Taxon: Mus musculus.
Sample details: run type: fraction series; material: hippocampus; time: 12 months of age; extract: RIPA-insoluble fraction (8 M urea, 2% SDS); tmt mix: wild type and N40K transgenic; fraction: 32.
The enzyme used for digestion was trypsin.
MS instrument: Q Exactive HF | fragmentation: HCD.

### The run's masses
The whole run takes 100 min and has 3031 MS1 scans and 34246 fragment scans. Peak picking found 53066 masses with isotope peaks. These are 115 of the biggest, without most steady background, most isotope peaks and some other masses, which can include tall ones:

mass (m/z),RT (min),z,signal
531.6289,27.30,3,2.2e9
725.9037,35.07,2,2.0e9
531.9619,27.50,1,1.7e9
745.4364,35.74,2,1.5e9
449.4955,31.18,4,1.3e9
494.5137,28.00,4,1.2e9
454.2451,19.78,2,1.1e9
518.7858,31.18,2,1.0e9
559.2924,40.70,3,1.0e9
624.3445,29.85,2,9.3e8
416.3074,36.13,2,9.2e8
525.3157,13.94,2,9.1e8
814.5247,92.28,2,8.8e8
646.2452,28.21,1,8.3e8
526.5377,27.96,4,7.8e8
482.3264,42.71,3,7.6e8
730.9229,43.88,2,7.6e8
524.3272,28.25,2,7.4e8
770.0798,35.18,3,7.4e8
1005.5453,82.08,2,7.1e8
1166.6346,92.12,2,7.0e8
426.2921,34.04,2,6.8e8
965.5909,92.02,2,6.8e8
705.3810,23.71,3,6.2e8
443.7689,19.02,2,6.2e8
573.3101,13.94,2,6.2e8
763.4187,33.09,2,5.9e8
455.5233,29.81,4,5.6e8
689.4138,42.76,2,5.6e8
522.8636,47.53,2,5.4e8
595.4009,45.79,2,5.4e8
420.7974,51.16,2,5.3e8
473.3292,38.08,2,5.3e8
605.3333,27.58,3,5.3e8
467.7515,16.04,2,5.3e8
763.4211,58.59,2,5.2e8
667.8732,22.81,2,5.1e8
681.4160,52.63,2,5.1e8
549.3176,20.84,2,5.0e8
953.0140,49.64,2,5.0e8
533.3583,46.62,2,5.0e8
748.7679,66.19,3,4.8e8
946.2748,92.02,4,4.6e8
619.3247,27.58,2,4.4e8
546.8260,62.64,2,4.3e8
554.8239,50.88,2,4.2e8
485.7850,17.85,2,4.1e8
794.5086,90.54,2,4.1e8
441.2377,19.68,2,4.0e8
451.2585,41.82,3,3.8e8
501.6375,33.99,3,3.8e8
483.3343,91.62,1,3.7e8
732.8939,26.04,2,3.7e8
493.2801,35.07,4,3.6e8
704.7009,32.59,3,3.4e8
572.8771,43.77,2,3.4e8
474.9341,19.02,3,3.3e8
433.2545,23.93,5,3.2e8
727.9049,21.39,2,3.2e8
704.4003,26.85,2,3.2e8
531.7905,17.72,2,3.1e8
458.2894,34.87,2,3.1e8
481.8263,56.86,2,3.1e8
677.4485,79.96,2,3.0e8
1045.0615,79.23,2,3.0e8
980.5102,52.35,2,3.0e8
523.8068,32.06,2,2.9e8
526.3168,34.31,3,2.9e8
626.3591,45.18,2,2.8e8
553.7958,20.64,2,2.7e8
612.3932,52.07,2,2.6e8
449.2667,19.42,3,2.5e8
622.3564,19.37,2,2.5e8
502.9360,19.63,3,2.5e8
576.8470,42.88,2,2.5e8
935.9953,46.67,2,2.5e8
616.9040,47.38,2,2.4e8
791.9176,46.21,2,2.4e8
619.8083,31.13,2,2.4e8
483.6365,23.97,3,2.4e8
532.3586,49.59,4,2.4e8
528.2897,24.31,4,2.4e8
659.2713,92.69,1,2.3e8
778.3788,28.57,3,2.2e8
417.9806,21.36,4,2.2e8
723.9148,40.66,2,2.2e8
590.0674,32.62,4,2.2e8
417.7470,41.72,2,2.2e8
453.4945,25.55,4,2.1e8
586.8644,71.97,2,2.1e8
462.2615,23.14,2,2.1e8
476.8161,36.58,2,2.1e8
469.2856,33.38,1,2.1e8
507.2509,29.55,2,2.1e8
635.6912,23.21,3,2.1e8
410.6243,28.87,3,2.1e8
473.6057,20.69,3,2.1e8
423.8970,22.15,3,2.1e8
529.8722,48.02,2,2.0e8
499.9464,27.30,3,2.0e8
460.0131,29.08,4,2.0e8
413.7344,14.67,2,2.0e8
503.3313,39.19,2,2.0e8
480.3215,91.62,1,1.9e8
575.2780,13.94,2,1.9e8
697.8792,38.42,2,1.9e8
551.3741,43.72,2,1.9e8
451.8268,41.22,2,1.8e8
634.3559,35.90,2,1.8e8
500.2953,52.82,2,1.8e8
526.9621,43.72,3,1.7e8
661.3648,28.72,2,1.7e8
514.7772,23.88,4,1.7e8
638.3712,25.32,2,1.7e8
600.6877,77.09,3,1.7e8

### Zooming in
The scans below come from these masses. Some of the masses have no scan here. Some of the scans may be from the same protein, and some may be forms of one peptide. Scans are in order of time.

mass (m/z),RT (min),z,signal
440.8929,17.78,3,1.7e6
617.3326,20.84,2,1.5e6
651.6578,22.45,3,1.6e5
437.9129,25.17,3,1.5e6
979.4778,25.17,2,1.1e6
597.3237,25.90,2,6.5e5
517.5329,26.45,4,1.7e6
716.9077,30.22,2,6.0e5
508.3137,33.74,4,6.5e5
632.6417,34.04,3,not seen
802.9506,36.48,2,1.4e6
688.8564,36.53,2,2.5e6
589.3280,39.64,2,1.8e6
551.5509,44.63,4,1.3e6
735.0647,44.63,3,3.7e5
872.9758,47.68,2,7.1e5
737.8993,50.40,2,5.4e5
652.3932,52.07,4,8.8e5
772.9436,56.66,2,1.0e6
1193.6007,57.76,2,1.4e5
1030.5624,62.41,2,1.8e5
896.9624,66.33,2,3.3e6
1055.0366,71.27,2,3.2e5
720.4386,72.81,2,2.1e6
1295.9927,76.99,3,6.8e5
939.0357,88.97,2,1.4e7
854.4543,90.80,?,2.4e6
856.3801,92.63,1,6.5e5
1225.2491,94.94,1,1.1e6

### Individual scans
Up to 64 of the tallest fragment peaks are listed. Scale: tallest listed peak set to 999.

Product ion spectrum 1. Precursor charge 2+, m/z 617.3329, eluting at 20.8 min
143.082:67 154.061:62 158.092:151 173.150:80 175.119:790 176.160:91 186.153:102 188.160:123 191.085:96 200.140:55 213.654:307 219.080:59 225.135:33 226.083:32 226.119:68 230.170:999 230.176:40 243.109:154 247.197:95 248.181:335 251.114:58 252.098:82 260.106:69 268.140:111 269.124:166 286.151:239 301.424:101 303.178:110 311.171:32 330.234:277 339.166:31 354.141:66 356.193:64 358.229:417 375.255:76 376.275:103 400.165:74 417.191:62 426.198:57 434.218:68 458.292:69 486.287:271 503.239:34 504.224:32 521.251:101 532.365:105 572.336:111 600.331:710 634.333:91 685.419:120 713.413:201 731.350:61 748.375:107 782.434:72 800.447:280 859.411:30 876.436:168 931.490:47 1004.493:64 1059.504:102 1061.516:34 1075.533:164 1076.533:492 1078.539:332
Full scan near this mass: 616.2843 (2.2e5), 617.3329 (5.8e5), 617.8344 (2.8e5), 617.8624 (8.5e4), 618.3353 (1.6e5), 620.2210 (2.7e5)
Proposed peptides:
1. (tmt)-QQNISMQR (99%)
Peak labels:
158.092  y1-NH3
175.119  y1
191.085  int(SM-CO)
219.080  int(SM)
230.170  whole tag
243.109  int(QN)
260.106  int(MQ)
286.151  y2-NH3
303.178  y2
330.234  a1
356.193  int(QNI)
358.229  b1
417.191  y3-NH3
434.218  y3
458.292  a2
486.287  b2
503.239  y4-H2O
504.224  y4-NH3
521.251  y4
572.336  a3
600.331  b3
634.333  y5
685.419  a4
713.413  b4
731.350  y6-NH3
748.375  y6
782.434  b5-H2O
800.447  b5
859.411  y7-NH3
876.436  y7
931.490  b6

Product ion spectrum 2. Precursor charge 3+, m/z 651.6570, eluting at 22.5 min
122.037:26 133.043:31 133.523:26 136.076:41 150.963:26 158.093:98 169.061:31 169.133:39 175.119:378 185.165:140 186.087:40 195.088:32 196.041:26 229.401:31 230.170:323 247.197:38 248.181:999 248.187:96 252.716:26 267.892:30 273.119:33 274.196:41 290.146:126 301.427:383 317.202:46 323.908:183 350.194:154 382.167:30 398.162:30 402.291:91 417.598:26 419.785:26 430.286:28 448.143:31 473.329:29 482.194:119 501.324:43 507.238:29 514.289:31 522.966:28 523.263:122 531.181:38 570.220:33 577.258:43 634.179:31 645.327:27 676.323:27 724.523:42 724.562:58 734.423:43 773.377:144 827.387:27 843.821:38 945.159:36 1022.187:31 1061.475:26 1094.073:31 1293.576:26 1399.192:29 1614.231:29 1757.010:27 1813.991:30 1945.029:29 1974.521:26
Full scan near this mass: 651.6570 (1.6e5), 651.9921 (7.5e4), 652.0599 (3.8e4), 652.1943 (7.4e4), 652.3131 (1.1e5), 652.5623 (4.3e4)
Proposed peptides:
1. (tmt)-SIASSSM(ox)DRPVSAEDR (95%)
Peak labels:
158.093  y1-NH3
175.119  y1
230.170  whole tag
273.119  y2-NH3
290.146  y2
317.202  b1
402.291  a2
430.286  b2
473.329  a3
501.324  b3
577.258  y5
676.323  y6
773.377  y7

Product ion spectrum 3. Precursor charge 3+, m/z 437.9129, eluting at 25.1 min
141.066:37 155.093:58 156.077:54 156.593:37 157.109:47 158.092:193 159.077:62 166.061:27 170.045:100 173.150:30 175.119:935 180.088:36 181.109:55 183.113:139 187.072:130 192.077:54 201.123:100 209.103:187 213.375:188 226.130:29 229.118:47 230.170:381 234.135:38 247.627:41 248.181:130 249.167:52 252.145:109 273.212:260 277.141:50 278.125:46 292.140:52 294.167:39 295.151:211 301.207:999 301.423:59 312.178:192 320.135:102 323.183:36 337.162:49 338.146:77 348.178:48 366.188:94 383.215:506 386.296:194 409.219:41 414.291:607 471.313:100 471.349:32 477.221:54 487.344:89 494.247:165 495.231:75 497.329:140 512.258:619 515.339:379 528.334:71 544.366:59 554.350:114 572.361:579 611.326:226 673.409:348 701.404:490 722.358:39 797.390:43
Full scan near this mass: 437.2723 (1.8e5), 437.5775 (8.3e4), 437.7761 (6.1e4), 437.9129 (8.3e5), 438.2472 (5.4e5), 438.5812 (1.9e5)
Proposed peptides:
1. (tmt)-ALTGEVEAHR (99%)
Peak labels:
141.066  int(TG-H2O)
156.593  y2^2
157.109  y1-H2O
158.092  y1-NH3
159.077  int(TG)
175.119  y1
181.109  int(AH-CO)
187.072  int(GE)
201.123  int(EV-CO)
209.103  int(AH)
229.118  int(EV)
230.170  whole tag
247.627  y4-H2O^2
273.212  a1
294.167  y2-H2O
295.151  y2-NH3
301.207  b1
312.178  y2
320.135  int(EAH-H2O)
338.146  int(EAH)
366.188  y3-NH3
383.215  y3
386.296  a2
414.291  b2
487.344  a3
494.247  y4-H2O
495.231  y4-NH3
497.329  b3-H2O
512.258  y4
515.339  b3
544.366  a4
554.350  b4-H2O
572.361  b4
611.326  y5
673.409  a5
701.404  b5
722.358  y6-H2O
797.390  y7

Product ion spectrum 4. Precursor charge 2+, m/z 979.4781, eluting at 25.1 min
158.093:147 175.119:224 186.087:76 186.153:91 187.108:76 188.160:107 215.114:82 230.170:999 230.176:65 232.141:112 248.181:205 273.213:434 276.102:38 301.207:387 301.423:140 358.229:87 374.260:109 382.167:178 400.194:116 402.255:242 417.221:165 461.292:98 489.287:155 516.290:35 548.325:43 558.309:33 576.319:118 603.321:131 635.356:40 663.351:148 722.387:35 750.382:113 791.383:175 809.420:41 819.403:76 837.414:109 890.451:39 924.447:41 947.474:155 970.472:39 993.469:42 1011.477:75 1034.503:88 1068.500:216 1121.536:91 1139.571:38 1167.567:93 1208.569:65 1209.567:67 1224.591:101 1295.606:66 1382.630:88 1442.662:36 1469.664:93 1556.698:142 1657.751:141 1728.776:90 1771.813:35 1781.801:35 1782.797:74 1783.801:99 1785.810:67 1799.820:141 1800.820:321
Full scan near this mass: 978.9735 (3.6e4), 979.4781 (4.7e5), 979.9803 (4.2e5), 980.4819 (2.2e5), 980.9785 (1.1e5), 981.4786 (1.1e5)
Proposed peptides:
1. (tmt)-ATSSSSSSSGVGMSVGQGR (99%)
Peak labels:
158.093  y1-NH3
175.119  y1
186.087  int(GQ)
187.108  int(SV)
215.114  y2-NH3
230.170  whole tag
232.141  y2
273.213  a1
276.102  int(GMS)
301.207  b1
374.260  a2
400.194  y4-NH3
402.255  b2
417.221  y4
461.292  a3
489.287  b3
516.290  y5
548.325  a4
558.309  b4-H2O
576.319  b4
603.321  y6
635.356  a5
663.351  b5
722.387  a6
750.382  b6
791.383  y8
809.420  a7
819.403  b7-H2O
837.414  b7
890.451  y9
924.447  b8
947.474  y10
970.472  parent-H2O^2
993.469  b9-H2O
1011.477  b9
1034.503  y11
1068.500  b10
1121.536  y12
1139.571  a11
1167.567  b11
1208.569  y13
1209.567  y13 M+1
1224.591  b12
1295.606  y14
1382.630  y15
1442.662  b14
1469.664  y16
1556.698  y17
1657.751  y18

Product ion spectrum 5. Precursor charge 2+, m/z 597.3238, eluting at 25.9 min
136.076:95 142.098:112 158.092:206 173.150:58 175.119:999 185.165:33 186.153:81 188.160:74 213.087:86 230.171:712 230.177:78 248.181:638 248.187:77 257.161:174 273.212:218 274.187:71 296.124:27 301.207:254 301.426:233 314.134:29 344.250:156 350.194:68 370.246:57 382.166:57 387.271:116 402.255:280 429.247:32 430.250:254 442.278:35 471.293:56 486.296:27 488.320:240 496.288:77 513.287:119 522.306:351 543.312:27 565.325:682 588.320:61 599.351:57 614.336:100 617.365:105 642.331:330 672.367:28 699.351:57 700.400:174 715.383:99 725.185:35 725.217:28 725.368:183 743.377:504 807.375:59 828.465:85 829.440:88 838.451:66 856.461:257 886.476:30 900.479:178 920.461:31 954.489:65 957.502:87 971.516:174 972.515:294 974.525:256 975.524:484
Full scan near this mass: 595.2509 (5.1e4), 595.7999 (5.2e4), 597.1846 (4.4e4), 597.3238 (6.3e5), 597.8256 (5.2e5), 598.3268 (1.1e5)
Proposed peptides:
1. (tmt)-AEM(ox)ETLVR (99%)
Peak labels:
158.092  y1-NH3
175.119  y1
230.171  whole tag
257.161  y2-NH3
273.212  a1
274.187  y2
301.207  b1
370.246  y3-NH3
387.271  y3
402.255  a2
430.250  b2
471.293  y4-NH3
488.320  y4
513.287  b3-CH4SO
565.325  parent-CH4SO^2
588.320  parent-H2O^2
599.351  y5-H2O
617.365  y5
642.331  b4-CH4SO
700.400  y6-CH4SO
743.377  b5-CH4SO
807.375  b5
829.440  y7-CH4SO
856.461  b6-CH4SO
920.461  b6

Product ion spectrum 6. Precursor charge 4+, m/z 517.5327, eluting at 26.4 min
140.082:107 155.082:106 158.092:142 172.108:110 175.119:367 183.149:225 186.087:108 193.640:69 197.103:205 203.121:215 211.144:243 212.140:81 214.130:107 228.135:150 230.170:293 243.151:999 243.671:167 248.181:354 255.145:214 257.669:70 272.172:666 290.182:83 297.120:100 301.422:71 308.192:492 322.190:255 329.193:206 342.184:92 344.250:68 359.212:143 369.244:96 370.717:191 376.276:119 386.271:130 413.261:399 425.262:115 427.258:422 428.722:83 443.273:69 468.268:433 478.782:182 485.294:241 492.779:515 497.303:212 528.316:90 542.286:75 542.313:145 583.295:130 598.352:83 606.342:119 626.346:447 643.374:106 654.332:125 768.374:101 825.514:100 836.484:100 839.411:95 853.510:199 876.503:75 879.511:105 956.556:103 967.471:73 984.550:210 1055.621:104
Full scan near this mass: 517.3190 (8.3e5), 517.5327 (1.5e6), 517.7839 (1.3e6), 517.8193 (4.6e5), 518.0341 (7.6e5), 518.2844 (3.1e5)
Proposed peptides:
1. (tmt)-RQEPLMVQANADGRPR (99%)
Peak labels:
158.092  y1-NH3
175.119  y1
183.149  int(PL-CO)
186.087  int(AN)
193.640  b1^2
211.144  int(PL)
214.130  int(GR)
228.135  int(VQ)
230.170  whole tag
243.151  y4^2
255.145  y2-NH3
257.669  b2^2
272.172  y2
322.190  b3^2
342.184  int(PLM)
370.717  b4^2
386.271  b1
427.258  b5^2
428.722  y8^2
468.268  y4-NH3
485.294  y4
492.779  b6^2
497.303  b2-NH3
542.286  y10^2
542.313  b7^2
583.295  y5-NH3
606.342  b8^2
626.346  b3-NH3
643.374  b3
654.332  y6-NH3
768.374  y7-NH3
825.514  a5
836.484  b5-NH3
839.411  y8-NH3
853.510  b5
956.556  a6
967.471  y9-NH3
984.550  b6

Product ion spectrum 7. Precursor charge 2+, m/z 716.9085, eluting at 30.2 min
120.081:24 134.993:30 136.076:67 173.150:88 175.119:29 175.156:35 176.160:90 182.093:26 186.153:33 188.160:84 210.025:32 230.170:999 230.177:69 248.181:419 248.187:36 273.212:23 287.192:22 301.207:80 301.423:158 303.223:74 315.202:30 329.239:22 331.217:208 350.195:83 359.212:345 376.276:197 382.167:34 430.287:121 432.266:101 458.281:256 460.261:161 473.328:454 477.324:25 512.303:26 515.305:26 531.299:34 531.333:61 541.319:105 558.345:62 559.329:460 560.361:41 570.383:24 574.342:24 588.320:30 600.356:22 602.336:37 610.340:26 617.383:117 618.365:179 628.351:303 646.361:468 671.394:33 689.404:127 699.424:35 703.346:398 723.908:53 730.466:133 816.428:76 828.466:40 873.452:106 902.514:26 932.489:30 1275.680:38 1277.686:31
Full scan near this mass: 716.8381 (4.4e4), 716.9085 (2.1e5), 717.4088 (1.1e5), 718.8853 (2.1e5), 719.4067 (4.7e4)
Proposed peptides:
1. (tmt)-TEAGDLGSPK(tmt) (99%)
Peak labels:
230.170  whole tag
303.223  a1
331.217  b1
376.276  y1
432.266  a2
460.261  b2
473.328  y2
531.299  b3
560.361  y3
588.320  b4
600.356  y4-NH3
617.383  y4
703.346  b5
730.466  y5
816.428  b6
828.466  y6-NH3
873.452  b7
902.514  y7

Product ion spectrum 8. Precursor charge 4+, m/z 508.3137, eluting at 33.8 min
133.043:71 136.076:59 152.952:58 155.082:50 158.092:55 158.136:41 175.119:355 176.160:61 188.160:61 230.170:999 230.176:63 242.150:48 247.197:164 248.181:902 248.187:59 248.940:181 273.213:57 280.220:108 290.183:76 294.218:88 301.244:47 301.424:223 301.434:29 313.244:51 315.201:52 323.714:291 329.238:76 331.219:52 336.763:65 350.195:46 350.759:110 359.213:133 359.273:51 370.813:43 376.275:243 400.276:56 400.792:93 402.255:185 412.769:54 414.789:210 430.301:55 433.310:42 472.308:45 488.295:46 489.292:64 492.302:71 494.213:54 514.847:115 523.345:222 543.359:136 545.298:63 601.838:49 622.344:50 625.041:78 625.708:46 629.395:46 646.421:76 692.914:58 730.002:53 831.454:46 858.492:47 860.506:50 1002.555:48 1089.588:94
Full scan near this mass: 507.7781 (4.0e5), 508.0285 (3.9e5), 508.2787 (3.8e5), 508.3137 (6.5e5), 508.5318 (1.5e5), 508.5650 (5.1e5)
Proposed peptides:
1. (tmt)-K(tmt)LQLSGPSDNK(tmt)R (99%)
Peak labels:
158.092  y1-NH3
175.119  y1
230.170  whole tag
294.218  b1^2
301.424  y9^4
315.201  y3-NH3^2
323.714  y3^2
350.759  b2^2
414.789  b3^2
514.847  b5^2
543.359  b6^2
545.298  y8^2
601.838  y9^2
629.395  y3-NH3
646.421  y3
692.914  b9^2
831.454  y5-NH3
1002.555  y7
1089.588  y8

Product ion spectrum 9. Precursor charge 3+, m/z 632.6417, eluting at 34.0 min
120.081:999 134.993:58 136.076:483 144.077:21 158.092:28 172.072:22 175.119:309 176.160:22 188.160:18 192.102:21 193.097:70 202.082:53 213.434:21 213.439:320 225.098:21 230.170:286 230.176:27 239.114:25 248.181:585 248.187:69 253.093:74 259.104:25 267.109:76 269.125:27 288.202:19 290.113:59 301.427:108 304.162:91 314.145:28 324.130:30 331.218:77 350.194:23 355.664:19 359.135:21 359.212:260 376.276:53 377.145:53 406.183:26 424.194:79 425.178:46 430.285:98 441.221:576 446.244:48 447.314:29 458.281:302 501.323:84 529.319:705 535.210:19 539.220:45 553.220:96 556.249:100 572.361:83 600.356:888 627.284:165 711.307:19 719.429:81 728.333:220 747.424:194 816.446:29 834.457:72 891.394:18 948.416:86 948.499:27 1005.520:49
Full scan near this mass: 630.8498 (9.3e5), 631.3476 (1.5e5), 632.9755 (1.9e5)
Proposed peptides:
1. (tmt)-EVAAFSNGYTADHER (99%)
Peak labels:
120.081  Imm-F
136.076  Imm-Y
144.077  int(NG-CO)
158.092  y1-NH3
172.072  int(NG)
175.119  y1
202.082  int(SN)
225.098  int(DH-CO)
230.170  whole tag
239.114  int(HE-CO)
253.093  int(DH)
259.104  int(SNG)
267.109  int(HE)
304.162  y2
314.145  y5^2
324.130  int(ADH)
331.218  a1
355.664  y6-H2O^2
359.212  b1
424.194  y3-NH3
425.178  int(TADH)
430.285  a2
441.221  y3
458.281  b2
501.323  a3
529.319  b3
539.220  y4-NH3
556.249  y4
572.361  a4
600.356  b4
627.284  y5
711.307  y6-NH3
719.429  a5
728.333  y6
747.424  b5
816.446  b6-H2O
834.457  b6
891.394  y7
948.416  y8
948.499  b7
1005.520  b8

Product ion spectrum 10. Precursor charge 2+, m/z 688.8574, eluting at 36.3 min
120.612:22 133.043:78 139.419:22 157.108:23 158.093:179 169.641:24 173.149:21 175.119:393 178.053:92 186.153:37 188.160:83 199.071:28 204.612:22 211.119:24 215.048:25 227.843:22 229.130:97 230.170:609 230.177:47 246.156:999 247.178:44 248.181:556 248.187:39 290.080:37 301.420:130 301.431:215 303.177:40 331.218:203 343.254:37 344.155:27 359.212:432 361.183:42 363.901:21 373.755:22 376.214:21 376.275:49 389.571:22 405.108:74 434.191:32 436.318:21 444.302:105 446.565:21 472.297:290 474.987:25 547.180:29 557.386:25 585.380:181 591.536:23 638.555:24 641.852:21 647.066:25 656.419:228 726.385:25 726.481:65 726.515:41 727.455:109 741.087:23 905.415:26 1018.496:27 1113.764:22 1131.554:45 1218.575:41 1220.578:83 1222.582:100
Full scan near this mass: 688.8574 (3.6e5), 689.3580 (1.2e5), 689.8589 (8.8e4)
Proposed peptides:
1. (tmt)-ELLAAC(cam)EDAR (99%)
Peak labels:
133.043  Imm-C(cam)
157.108  y1-H2O
158.093  y1-NH3
175.119  y1
229.130  y2-NH3
230.170  whole tag
246.156  y2
290.080  int(C(cam)E)
331.218  a1
344.155  y3-NH3
359.212  b1
361.183  y3
405.108  int(C(cam)ED)
444.302  a2
472.297  b2
557.386  a3
585.380  b3
656.419  b4
727.455  b5
905.415  y8
1018.496  y9
1131.554  b8

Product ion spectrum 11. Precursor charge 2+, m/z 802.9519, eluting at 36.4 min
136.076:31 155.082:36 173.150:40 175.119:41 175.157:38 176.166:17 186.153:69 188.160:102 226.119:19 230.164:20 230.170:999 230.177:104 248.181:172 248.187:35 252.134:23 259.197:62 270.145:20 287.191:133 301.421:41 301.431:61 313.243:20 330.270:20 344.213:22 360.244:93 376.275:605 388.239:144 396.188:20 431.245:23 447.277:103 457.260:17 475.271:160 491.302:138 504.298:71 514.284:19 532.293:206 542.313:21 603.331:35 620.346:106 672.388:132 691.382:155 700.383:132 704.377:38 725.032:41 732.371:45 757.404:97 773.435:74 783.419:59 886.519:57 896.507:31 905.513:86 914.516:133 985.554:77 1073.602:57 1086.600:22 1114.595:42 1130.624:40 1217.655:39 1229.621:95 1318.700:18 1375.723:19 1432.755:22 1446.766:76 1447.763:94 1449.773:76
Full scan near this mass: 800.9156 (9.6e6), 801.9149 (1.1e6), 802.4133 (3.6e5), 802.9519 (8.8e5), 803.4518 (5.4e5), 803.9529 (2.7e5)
Proposed peptides:
1. (tmt)-GTSGPATLAEDK(tmt) (99%)
Peak labels:
155.082  int(GP)
226.119  int(GPA)
230.170  whole tag
252.134  int(PAT-H2O)
259.197  a1
270.145  int(PAT)
287.191  b1
360.244  a2
376.275  y1
388.239  b2
447.277  a3
457.260  b3-H2O
475.271  b3
491.302  y2
504.298  a4
514.284  b4-H2O
532.293  b4
620.346  y3
672.388  a6
691.382  y4
700.383  b6
783.419  b7-H2O
886.519  a8
896.507  b8-H2O
905.513  y6
914.516  b8
985.554  b9
1073.602  y8
1086.600  a10
1114.595  b10
1130.624  y9
1217.655  y10
1229.621  b11
1318.700  y11

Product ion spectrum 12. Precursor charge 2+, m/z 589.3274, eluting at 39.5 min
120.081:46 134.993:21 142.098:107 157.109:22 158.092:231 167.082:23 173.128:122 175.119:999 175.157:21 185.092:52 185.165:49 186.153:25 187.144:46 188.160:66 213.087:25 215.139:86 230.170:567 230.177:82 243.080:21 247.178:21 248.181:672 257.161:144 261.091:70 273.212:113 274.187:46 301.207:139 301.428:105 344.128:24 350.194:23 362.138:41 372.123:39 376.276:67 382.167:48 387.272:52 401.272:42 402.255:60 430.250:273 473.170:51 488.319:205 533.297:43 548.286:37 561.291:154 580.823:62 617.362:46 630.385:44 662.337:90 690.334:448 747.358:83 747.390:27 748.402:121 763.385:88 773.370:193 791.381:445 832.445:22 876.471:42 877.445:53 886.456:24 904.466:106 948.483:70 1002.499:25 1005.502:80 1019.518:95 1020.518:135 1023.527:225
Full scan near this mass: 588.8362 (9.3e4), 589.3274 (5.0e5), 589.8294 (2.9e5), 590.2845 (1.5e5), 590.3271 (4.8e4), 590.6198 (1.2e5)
Relative to scan 5, this peptide measures about 15.99 Da lighter. Recurring here: scan 5's b1, b2, y1, y2, y3, y4 and y5. Moved by the same mass: scan 5's b5 to 791.381, b6 to 904.466.
Proposed peptides:
1. (tmt)-AEMETLVR (99%)
Peak labels:
157.109  y1-H2O
158.092  y1-NH3
175.119  y1
187.144  int(TL-CO)
215.139  int(TL)
230.170  whole tag
243.080  int(EM-H2O)
257.161  y2-NH3
261.091  int(EM)
273.212  a1
274.187  y2
301.207  b1
344.128  int(MET-H2O)
362.138  int(MET)
387.272  y3
402.255  a2
430.250  b2
488.319  y4
533.297  a3
561.291  b3
617.362  y5
662.337  a4
690.334  b4
748.402  y6
763.385  a5
773.370  b5-H2O
791.381  b5
876.471  a6
877.445  y7
886.456  b6-H2O
904.466  b6

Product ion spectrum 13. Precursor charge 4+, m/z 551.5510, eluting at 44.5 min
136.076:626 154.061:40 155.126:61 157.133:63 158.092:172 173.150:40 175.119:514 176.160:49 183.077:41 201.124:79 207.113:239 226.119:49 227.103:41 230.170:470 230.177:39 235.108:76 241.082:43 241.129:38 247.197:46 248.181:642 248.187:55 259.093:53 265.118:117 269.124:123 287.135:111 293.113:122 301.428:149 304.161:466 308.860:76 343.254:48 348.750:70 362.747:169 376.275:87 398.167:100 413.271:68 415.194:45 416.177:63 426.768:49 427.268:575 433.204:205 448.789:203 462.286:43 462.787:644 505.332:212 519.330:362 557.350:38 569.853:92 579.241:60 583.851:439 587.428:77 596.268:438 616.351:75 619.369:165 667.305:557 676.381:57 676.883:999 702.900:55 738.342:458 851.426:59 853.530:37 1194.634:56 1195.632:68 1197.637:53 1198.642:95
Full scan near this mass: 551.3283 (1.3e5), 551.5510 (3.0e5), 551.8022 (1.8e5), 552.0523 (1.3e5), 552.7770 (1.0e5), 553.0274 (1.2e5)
Proposed peptides:
1. (tmt)-K(tmt)HEAIEADIAAYEER (99%)
Peak labels:
136.076  Imm-Y
158.092  y1-NH3
175.119  y1
207.113  int(AY-CO)
230.170  whole tag
235.108  int(AY)
241.082  int(EE-H2O)
259.093  int(EE)
265.118  int(YE-CO)
287.135  y2-NH3
293.113  int(YE)
304.161  y2
308.860  b4^3
362.747  b2^2
415.194  y3-H2O
416.177  y3-NH3
427.268  b3^2
433.204  y3
462.787  b4^2
519.330  b5^2
579.241  y4-NH3
583.851  b6^2
587.428  b1
596.268  y4
619.369  b7^2
667.305  y5
676.883  b8^2
738.342  y6
851.426  y7
853.530  b3

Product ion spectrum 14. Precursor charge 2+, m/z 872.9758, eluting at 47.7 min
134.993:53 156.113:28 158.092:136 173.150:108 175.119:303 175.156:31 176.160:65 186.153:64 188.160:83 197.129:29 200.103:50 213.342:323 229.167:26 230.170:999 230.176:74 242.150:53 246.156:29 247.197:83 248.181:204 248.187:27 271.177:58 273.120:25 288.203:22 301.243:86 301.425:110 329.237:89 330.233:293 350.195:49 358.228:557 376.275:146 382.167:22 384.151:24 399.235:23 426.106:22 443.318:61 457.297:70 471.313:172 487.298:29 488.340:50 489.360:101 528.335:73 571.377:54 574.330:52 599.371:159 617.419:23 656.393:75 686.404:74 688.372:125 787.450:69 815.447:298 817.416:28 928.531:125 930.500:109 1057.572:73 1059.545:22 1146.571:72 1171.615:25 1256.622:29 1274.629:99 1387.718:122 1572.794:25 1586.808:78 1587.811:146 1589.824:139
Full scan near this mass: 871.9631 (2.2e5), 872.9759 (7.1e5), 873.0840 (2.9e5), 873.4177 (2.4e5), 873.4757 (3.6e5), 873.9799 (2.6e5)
Proposed peptides:
1. (tmt)-QLQSEIENSAQLR (99%)
Peak labels:
158.092  y1-NH3
175.119  y1
200.103  int(AQ)
230.170  whole tag
242.150  int(LQ)
271.177  y2-NH3
273.120  int(NSA)
288.203  y2
330.233  a1
358.228  b1
399.235  y3-NH3
443.318  a2
471.313  b2
487.298  y4
571.377  a3
574.330  y5
599.371  b3
686.404  b4
688.372  y6
787.450  a5
815.447  b5
817.416  y7
928.531  b6
930.500  y8
1057.572  b7
1059.545  y9
1146.571  y10
1171.615  b8
1256.622  y11-H2O
1274.629  y11
1387.718  y12

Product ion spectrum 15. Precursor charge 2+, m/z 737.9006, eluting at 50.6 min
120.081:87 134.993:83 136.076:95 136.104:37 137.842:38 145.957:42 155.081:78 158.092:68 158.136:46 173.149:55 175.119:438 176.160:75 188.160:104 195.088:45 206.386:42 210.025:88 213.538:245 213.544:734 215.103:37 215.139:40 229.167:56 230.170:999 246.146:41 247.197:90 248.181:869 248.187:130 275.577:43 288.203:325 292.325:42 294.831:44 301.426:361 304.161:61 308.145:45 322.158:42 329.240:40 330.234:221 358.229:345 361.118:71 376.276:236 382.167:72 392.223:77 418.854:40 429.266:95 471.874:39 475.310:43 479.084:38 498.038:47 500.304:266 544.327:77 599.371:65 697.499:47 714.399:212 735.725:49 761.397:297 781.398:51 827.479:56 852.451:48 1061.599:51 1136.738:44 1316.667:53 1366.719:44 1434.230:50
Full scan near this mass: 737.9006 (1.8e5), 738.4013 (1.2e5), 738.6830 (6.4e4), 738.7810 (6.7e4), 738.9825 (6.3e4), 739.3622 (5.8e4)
Proposed peptides:
1. (tmt)-QAAVDIC(cam)AELR (99%)
Peak labels:
158.092  y1-NH3
175.119  y1
230.170  whole tag
288.203  y2
330.234  a1
358.229  b1
361.118  int(C(cam)AE)
429.266  b2
500.304  b3
599.371  b4
714.399  b5
761.397  y6
827.479  b6

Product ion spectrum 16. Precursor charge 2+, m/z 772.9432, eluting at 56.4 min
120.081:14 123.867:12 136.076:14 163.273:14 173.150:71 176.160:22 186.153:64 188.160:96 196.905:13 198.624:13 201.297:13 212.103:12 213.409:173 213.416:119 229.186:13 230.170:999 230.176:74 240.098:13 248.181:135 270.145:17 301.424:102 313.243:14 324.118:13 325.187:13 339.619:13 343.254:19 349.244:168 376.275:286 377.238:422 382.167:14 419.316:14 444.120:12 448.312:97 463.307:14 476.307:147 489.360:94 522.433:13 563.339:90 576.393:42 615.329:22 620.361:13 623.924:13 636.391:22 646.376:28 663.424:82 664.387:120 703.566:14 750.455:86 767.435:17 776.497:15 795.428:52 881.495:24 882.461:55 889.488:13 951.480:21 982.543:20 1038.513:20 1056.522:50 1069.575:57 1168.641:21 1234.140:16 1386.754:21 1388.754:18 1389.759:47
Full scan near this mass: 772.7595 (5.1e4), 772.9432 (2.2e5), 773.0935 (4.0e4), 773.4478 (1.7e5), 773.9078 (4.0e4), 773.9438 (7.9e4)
Proposed peptides:
1. (tmt)-FVSTMSSSIK(tmt) (99%)
Peak labels:
120.081  Imm-F
230.170  whole tag
349.244  a1
376.275  y1
377.238  b1
448.312  a2
476.307  b2
489.360  y2
563.339  b3
576.393  y3
636.391  a4
646.376  b4-H2O
663.424  y4
664.387  b4
750.455  y5
767.435  a5
795.428  b5
881.495  y6
882.461  b6
951.480  b7-H2O
982.543  y7
1038.513  b8-H2O
1056.522  b8
1069.575  y8
1168.641  y9

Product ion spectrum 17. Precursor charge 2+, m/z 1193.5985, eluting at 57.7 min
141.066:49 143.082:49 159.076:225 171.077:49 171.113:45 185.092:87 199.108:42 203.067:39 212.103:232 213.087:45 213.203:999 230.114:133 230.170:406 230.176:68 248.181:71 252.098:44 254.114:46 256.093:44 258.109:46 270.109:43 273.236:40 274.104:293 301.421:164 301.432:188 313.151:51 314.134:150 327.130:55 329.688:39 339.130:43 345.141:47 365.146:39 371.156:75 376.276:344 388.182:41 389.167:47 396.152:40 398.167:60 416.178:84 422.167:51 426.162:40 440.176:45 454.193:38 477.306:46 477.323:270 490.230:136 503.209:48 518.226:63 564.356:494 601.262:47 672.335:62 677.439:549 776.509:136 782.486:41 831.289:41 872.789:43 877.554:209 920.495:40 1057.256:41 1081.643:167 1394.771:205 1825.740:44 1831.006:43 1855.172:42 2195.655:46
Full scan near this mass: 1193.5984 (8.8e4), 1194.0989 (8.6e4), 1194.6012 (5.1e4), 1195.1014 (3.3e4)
Proposed peptides:
1. AASADSTTEGTPTDGFTVLSTK(tmt) (95%)
Peak labels:
143.082  b2
212.103  b3-H2O
230.114  b3
230.170  whole tag
256.093  int(SAD-H2O)
274.104  int(SAD)
314.134  int(PTD)
345.141  int(ASAD)
371.156  int(PTDG)
376.276  y1
388.182  a5
389.167  int(TTEG)
398.167  b5-H2O
416.178  b5
477.323  y2
503.209  b6
518.226  int(PTDGF)
564.356  y3
677.439  y4
776.509  y5
877.554  y6
1081.643  y8
1394.771  y11

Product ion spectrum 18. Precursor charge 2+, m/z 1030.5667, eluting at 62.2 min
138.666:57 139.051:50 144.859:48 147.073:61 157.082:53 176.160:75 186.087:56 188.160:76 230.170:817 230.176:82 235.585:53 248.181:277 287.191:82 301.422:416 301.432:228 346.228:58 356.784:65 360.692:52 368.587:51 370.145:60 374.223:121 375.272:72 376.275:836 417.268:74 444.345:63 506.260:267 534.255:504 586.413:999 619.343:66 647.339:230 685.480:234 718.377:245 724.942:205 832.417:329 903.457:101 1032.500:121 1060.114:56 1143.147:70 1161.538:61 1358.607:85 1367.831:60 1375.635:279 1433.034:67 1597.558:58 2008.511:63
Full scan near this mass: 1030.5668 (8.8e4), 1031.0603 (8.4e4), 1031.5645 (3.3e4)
Proposed peptides:
1. (tmt)-GSC(cam)IANAEEVDVPIK(tmt) (90%)
Peak labels:
186.087  int(AN)
230.170  whole tag
287.191  b1
346.228  a2
374.223  b2
376.275  y1
506.260  a3
534.255  b3
586.413  y3
619.343  a4
647.339  b4
685.480  y4
718.377  b5
832.417  b6
903.457  b7
1032.500  b8
1161.538  b9
1358.607  b11-NH3
1375.635  b11

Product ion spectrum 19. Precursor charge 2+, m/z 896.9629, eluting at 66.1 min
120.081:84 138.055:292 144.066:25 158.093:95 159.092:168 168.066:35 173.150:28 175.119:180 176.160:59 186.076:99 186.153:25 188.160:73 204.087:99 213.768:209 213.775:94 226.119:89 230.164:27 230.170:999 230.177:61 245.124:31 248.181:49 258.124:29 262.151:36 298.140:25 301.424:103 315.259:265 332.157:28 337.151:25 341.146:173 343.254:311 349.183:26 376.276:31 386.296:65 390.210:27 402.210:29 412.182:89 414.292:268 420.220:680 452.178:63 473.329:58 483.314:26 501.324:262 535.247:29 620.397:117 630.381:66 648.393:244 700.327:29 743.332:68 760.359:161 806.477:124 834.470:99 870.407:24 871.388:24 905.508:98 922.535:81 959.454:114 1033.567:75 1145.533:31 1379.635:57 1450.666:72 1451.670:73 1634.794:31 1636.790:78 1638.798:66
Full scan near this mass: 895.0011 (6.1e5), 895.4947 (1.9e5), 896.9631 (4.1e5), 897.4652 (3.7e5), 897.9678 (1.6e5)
Proposed peptides:
1. (tmt)-LASFWAQPQDASSR (99%)
Peak labels:
120.081  Imm-F
158.093  y1-NH3
159.092  Imm-W
175.119  y1
226.119  int(QP)
230.170  whole tag
245.124  y2-NH3
258.124  int(WA)
262.151  y2
315.259  a1
332.157  y3-NH3
341.146  int(PQD)
343.254  b1
349.183  y3
386.296  a2
402.210  y4-H2O
412.182  int(PQDA)
414.292  b2
420.220  y4
473.329  a3
483.314  b3-H2O
501.324  b3
535.247  y5
620.397  a4
630.381  b4-H2O
648.393  b4
743.332  y7-NH3
760.359  y7
806.477  a5
834.470  b5
870.407  y8-H2O
871.388  y8-NH3
905.508  b6
959.454  y9
1033.567  b7
1145.533  y10
1379.635  y12
1450.666  y13
1451.670  y13 M+1

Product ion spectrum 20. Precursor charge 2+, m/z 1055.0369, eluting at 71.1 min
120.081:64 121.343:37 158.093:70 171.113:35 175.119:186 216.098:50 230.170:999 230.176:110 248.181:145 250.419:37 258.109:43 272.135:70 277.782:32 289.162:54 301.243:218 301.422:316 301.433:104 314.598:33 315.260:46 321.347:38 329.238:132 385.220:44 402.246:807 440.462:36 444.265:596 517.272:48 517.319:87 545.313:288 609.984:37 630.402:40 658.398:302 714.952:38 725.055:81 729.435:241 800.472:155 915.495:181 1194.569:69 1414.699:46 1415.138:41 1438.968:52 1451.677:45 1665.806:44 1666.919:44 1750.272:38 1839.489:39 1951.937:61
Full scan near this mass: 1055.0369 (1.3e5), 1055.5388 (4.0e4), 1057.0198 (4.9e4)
Proposed peptides:
1. (tmt)-VDTIAADESFSQVDLGGR (99%)
Peak labels:
120.081  Imm-F
158.093  y1-NH3
171.113  int(LG)
175.119  y1
216.098  int(SQ)
230.170  whole tag
258.109  int(AAD)
272.135  y3-NH3
289.162  y3
301.243  a1
329.238  b1
385.220  y4-NH3
402.246  y4
444.265  b2
517.272  y5
517.319  a3
545.313  b3
630.402  a4
658.398  b4
729.435  b5
800.472  b6
915.495  b7
1194.569  y11
1451.677  y14
1665.806  y16

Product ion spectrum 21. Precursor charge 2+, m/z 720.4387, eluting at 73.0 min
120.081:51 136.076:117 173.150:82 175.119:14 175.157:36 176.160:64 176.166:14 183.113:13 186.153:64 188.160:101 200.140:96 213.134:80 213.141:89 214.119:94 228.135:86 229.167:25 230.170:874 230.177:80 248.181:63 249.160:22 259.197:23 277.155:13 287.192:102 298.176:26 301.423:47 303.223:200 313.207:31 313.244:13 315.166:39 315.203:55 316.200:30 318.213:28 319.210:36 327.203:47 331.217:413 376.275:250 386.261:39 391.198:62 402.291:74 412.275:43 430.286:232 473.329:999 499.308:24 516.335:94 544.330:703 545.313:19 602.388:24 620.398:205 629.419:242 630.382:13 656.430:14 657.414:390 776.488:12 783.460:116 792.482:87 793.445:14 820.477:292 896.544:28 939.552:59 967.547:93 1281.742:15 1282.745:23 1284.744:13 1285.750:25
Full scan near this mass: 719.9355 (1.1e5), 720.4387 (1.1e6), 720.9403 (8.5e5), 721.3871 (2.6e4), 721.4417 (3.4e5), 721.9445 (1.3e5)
Proposed peptides:
1. (tmt)-TVNIYFPK(tmt) (99%)
Peak labels:
120.081  Imm-F
136.076  Imm-Y
200.140  int(NI-CO)
214.119  int(VN)
228.135  int(NI)
230.170  whole tag
249.160  int(IY-CO)
277.155  int(IY)
303.223  a1
327.203  int(VNI)
331.217  b1
376.275  y1
391.198  int(NIY)
402.291  a2
412.275  b2-H2O
430.286  b2
473.329  y2
516.335  a3
544.330  b3
602.388  y3-H2O
620.398  y3
629.419  a4
657.414  b4
783.460  y4
792.482  a5
820.477  b5
896.544  y5
939.552  a6
967.547  b6

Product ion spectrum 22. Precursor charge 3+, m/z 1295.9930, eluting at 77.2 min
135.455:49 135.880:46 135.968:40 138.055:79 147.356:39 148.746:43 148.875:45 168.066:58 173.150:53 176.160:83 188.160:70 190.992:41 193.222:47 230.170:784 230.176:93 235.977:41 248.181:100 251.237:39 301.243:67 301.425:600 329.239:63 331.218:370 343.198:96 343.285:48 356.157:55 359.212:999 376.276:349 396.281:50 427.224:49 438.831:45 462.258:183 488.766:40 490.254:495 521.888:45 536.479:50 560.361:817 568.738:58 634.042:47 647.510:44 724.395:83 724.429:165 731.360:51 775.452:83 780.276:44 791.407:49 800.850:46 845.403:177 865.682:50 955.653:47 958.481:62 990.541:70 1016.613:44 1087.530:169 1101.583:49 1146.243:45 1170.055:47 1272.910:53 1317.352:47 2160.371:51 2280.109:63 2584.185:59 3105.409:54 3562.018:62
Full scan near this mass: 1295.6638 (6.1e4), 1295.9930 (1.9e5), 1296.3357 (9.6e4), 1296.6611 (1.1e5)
Proposed peptides:
1. (tmt)-EMPGSNIESSPEVEERPAVLSALDQSQSQPSK(tmt) via the M+1 peak (85%)
2. another sequence or form (15%)
Peak labels:
230.170  whole tag
331.218  a1
356.157  int(PGSN)
359.212  b1
376.276  y1
462.258  a2
490.254  b2
560.361  y3
731.360  b5
775.452  y5
845.403  b6
958.481  b7
990.541  y7
1087.530  b8
1101.583  y8-NH3

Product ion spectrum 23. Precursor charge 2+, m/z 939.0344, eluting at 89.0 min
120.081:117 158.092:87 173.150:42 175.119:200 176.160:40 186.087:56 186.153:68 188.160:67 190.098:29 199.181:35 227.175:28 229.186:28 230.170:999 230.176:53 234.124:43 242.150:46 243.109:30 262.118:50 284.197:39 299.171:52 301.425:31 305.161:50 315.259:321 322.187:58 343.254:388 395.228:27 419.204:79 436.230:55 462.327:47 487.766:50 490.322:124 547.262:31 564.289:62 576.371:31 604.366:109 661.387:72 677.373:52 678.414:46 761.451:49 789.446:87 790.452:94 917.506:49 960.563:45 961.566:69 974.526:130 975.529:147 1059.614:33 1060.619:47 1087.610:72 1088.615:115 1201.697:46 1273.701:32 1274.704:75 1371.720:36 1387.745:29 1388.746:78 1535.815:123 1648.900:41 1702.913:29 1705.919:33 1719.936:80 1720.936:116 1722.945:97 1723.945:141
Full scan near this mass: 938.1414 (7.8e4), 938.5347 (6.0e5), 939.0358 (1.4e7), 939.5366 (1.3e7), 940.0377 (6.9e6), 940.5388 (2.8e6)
Proposed peptides: no reliable match

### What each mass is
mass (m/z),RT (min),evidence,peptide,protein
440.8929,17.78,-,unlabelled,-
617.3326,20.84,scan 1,(tmt)-QQNISMQR,Pcm1
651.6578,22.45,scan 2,(tmt)-SIASSSM(ox)DRPVSAEDR,Ofd1
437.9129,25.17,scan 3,(tmt)-ALTGEVEAHR,Sptbn4
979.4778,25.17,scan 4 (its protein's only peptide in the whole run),(tmt)-ATSSSSSSSGVGMSVGQGR,Lmnb2 (rests on one peptide)
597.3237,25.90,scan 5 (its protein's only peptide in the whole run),(tmt)-AEM(ox)ETLVR,Dpysl5 (rests on one peptide)
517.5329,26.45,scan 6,(tmt)-RQEPLMVQANADGRPR,Tub
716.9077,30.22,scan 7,(tmt)-TEAGDLGSPK(tmt),Szt2
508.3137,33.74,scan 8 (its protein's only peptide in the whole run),(tmt)-K(tmt)LQLSGPSDNK(tmt)R,Fam171a2 (rests on one peptide)
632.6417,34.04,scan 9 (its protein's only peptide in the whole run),(tmt)-EVAAFSNGYTADHER,Tnfrsf21 (rests on one peptide)
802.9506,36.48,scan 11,(tmt)-GTSGPATLAEDK(tmt),Tub
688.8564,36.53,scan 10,(tmt)-ELLAAC(cam)EDAR,Sptbn4
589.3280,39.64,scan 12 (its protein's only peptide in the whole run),(tmt)-AEMETLVR,Dpysl5 (rests on one peptide)
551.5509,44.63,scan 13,(tmt)-K(tmt)HEAIEADIAAYEER,Sptbn4
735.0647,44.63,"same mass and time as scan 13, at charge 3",(tmt)-K(tmt)HEAIEADIAAYEER,Sptbn4
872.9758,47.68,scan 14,(tmt)-QLQSEIENSAQLR,Ofd1
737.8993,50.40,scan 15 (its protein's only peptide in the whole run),(tmt)-QAAVDIC(cam)AELR,Mief1 (rests on one peptide)
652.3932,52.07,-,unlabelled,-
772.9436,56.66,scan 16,(tmt)-FVSTMSSSIK(tmt),Macroh2a1
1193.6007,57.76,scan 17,AASADSTTEGTPTDGFTVLSTK(tmt),Macroh2a1
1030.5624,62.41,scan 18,(tmt)-GSC(cam)IANAEEVDVPIK(tmt),Ephb2
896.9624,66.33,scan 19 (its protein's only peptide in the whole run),(tmt)-LASFWAQPQDASSR,Agk (rests on one peptide)
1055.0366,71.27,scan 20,(tmt)-VDTIAADESFSQVDLGGR,Ephb2
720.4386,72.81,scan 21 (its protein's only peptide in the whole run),(tmt)-TVNIYFPK(tmt),Plaa (rests on one peptide)
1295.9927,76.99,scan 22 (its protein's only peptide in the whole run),(tmt)-EMPGSNIESSPEVEERPAVLSALDQSQSQPSK(tmt) via the M+1 peak,Srrm2 (rests on one peptide)
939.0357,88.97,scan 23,unlabelled,-
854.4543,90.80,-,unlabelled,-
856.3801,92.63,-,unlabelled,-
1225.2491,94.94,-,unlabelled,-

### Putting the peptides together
- Scans 2 and 14: 2 peptides of Centriole and centriolar satellite protein OFD1 (Ofd1, Q80Z25). These scans cover residues 510-522 and 682-697 of its 1017 residues.
- Scans 3, 10 and 13: 3 peptides of Spectrin beta chain (Sptbn4, Q8VIE5). These scans cover residues 471-485, 813-822 and 1922-1931 of its 2561 residues.
- Scans 6 and 11: 2 peptides of Tubby protein (Tub, P50586). These scans cover residues 42-57 and 133-144 of its 505 residues.
- Scans 16 and 17: 2 peptides of Core histone macro-H2A.1 (Macroh2a1, Q9QZQ8). These scans cover residues 168-189 and 335-344 of its 369 residues.
- Scans 18 and 20: 2 peptides of Ephrin type-B receptor 2 (Ephb2, P54763). These scans cover residues 138-155 and 224-238 of its 986 residues.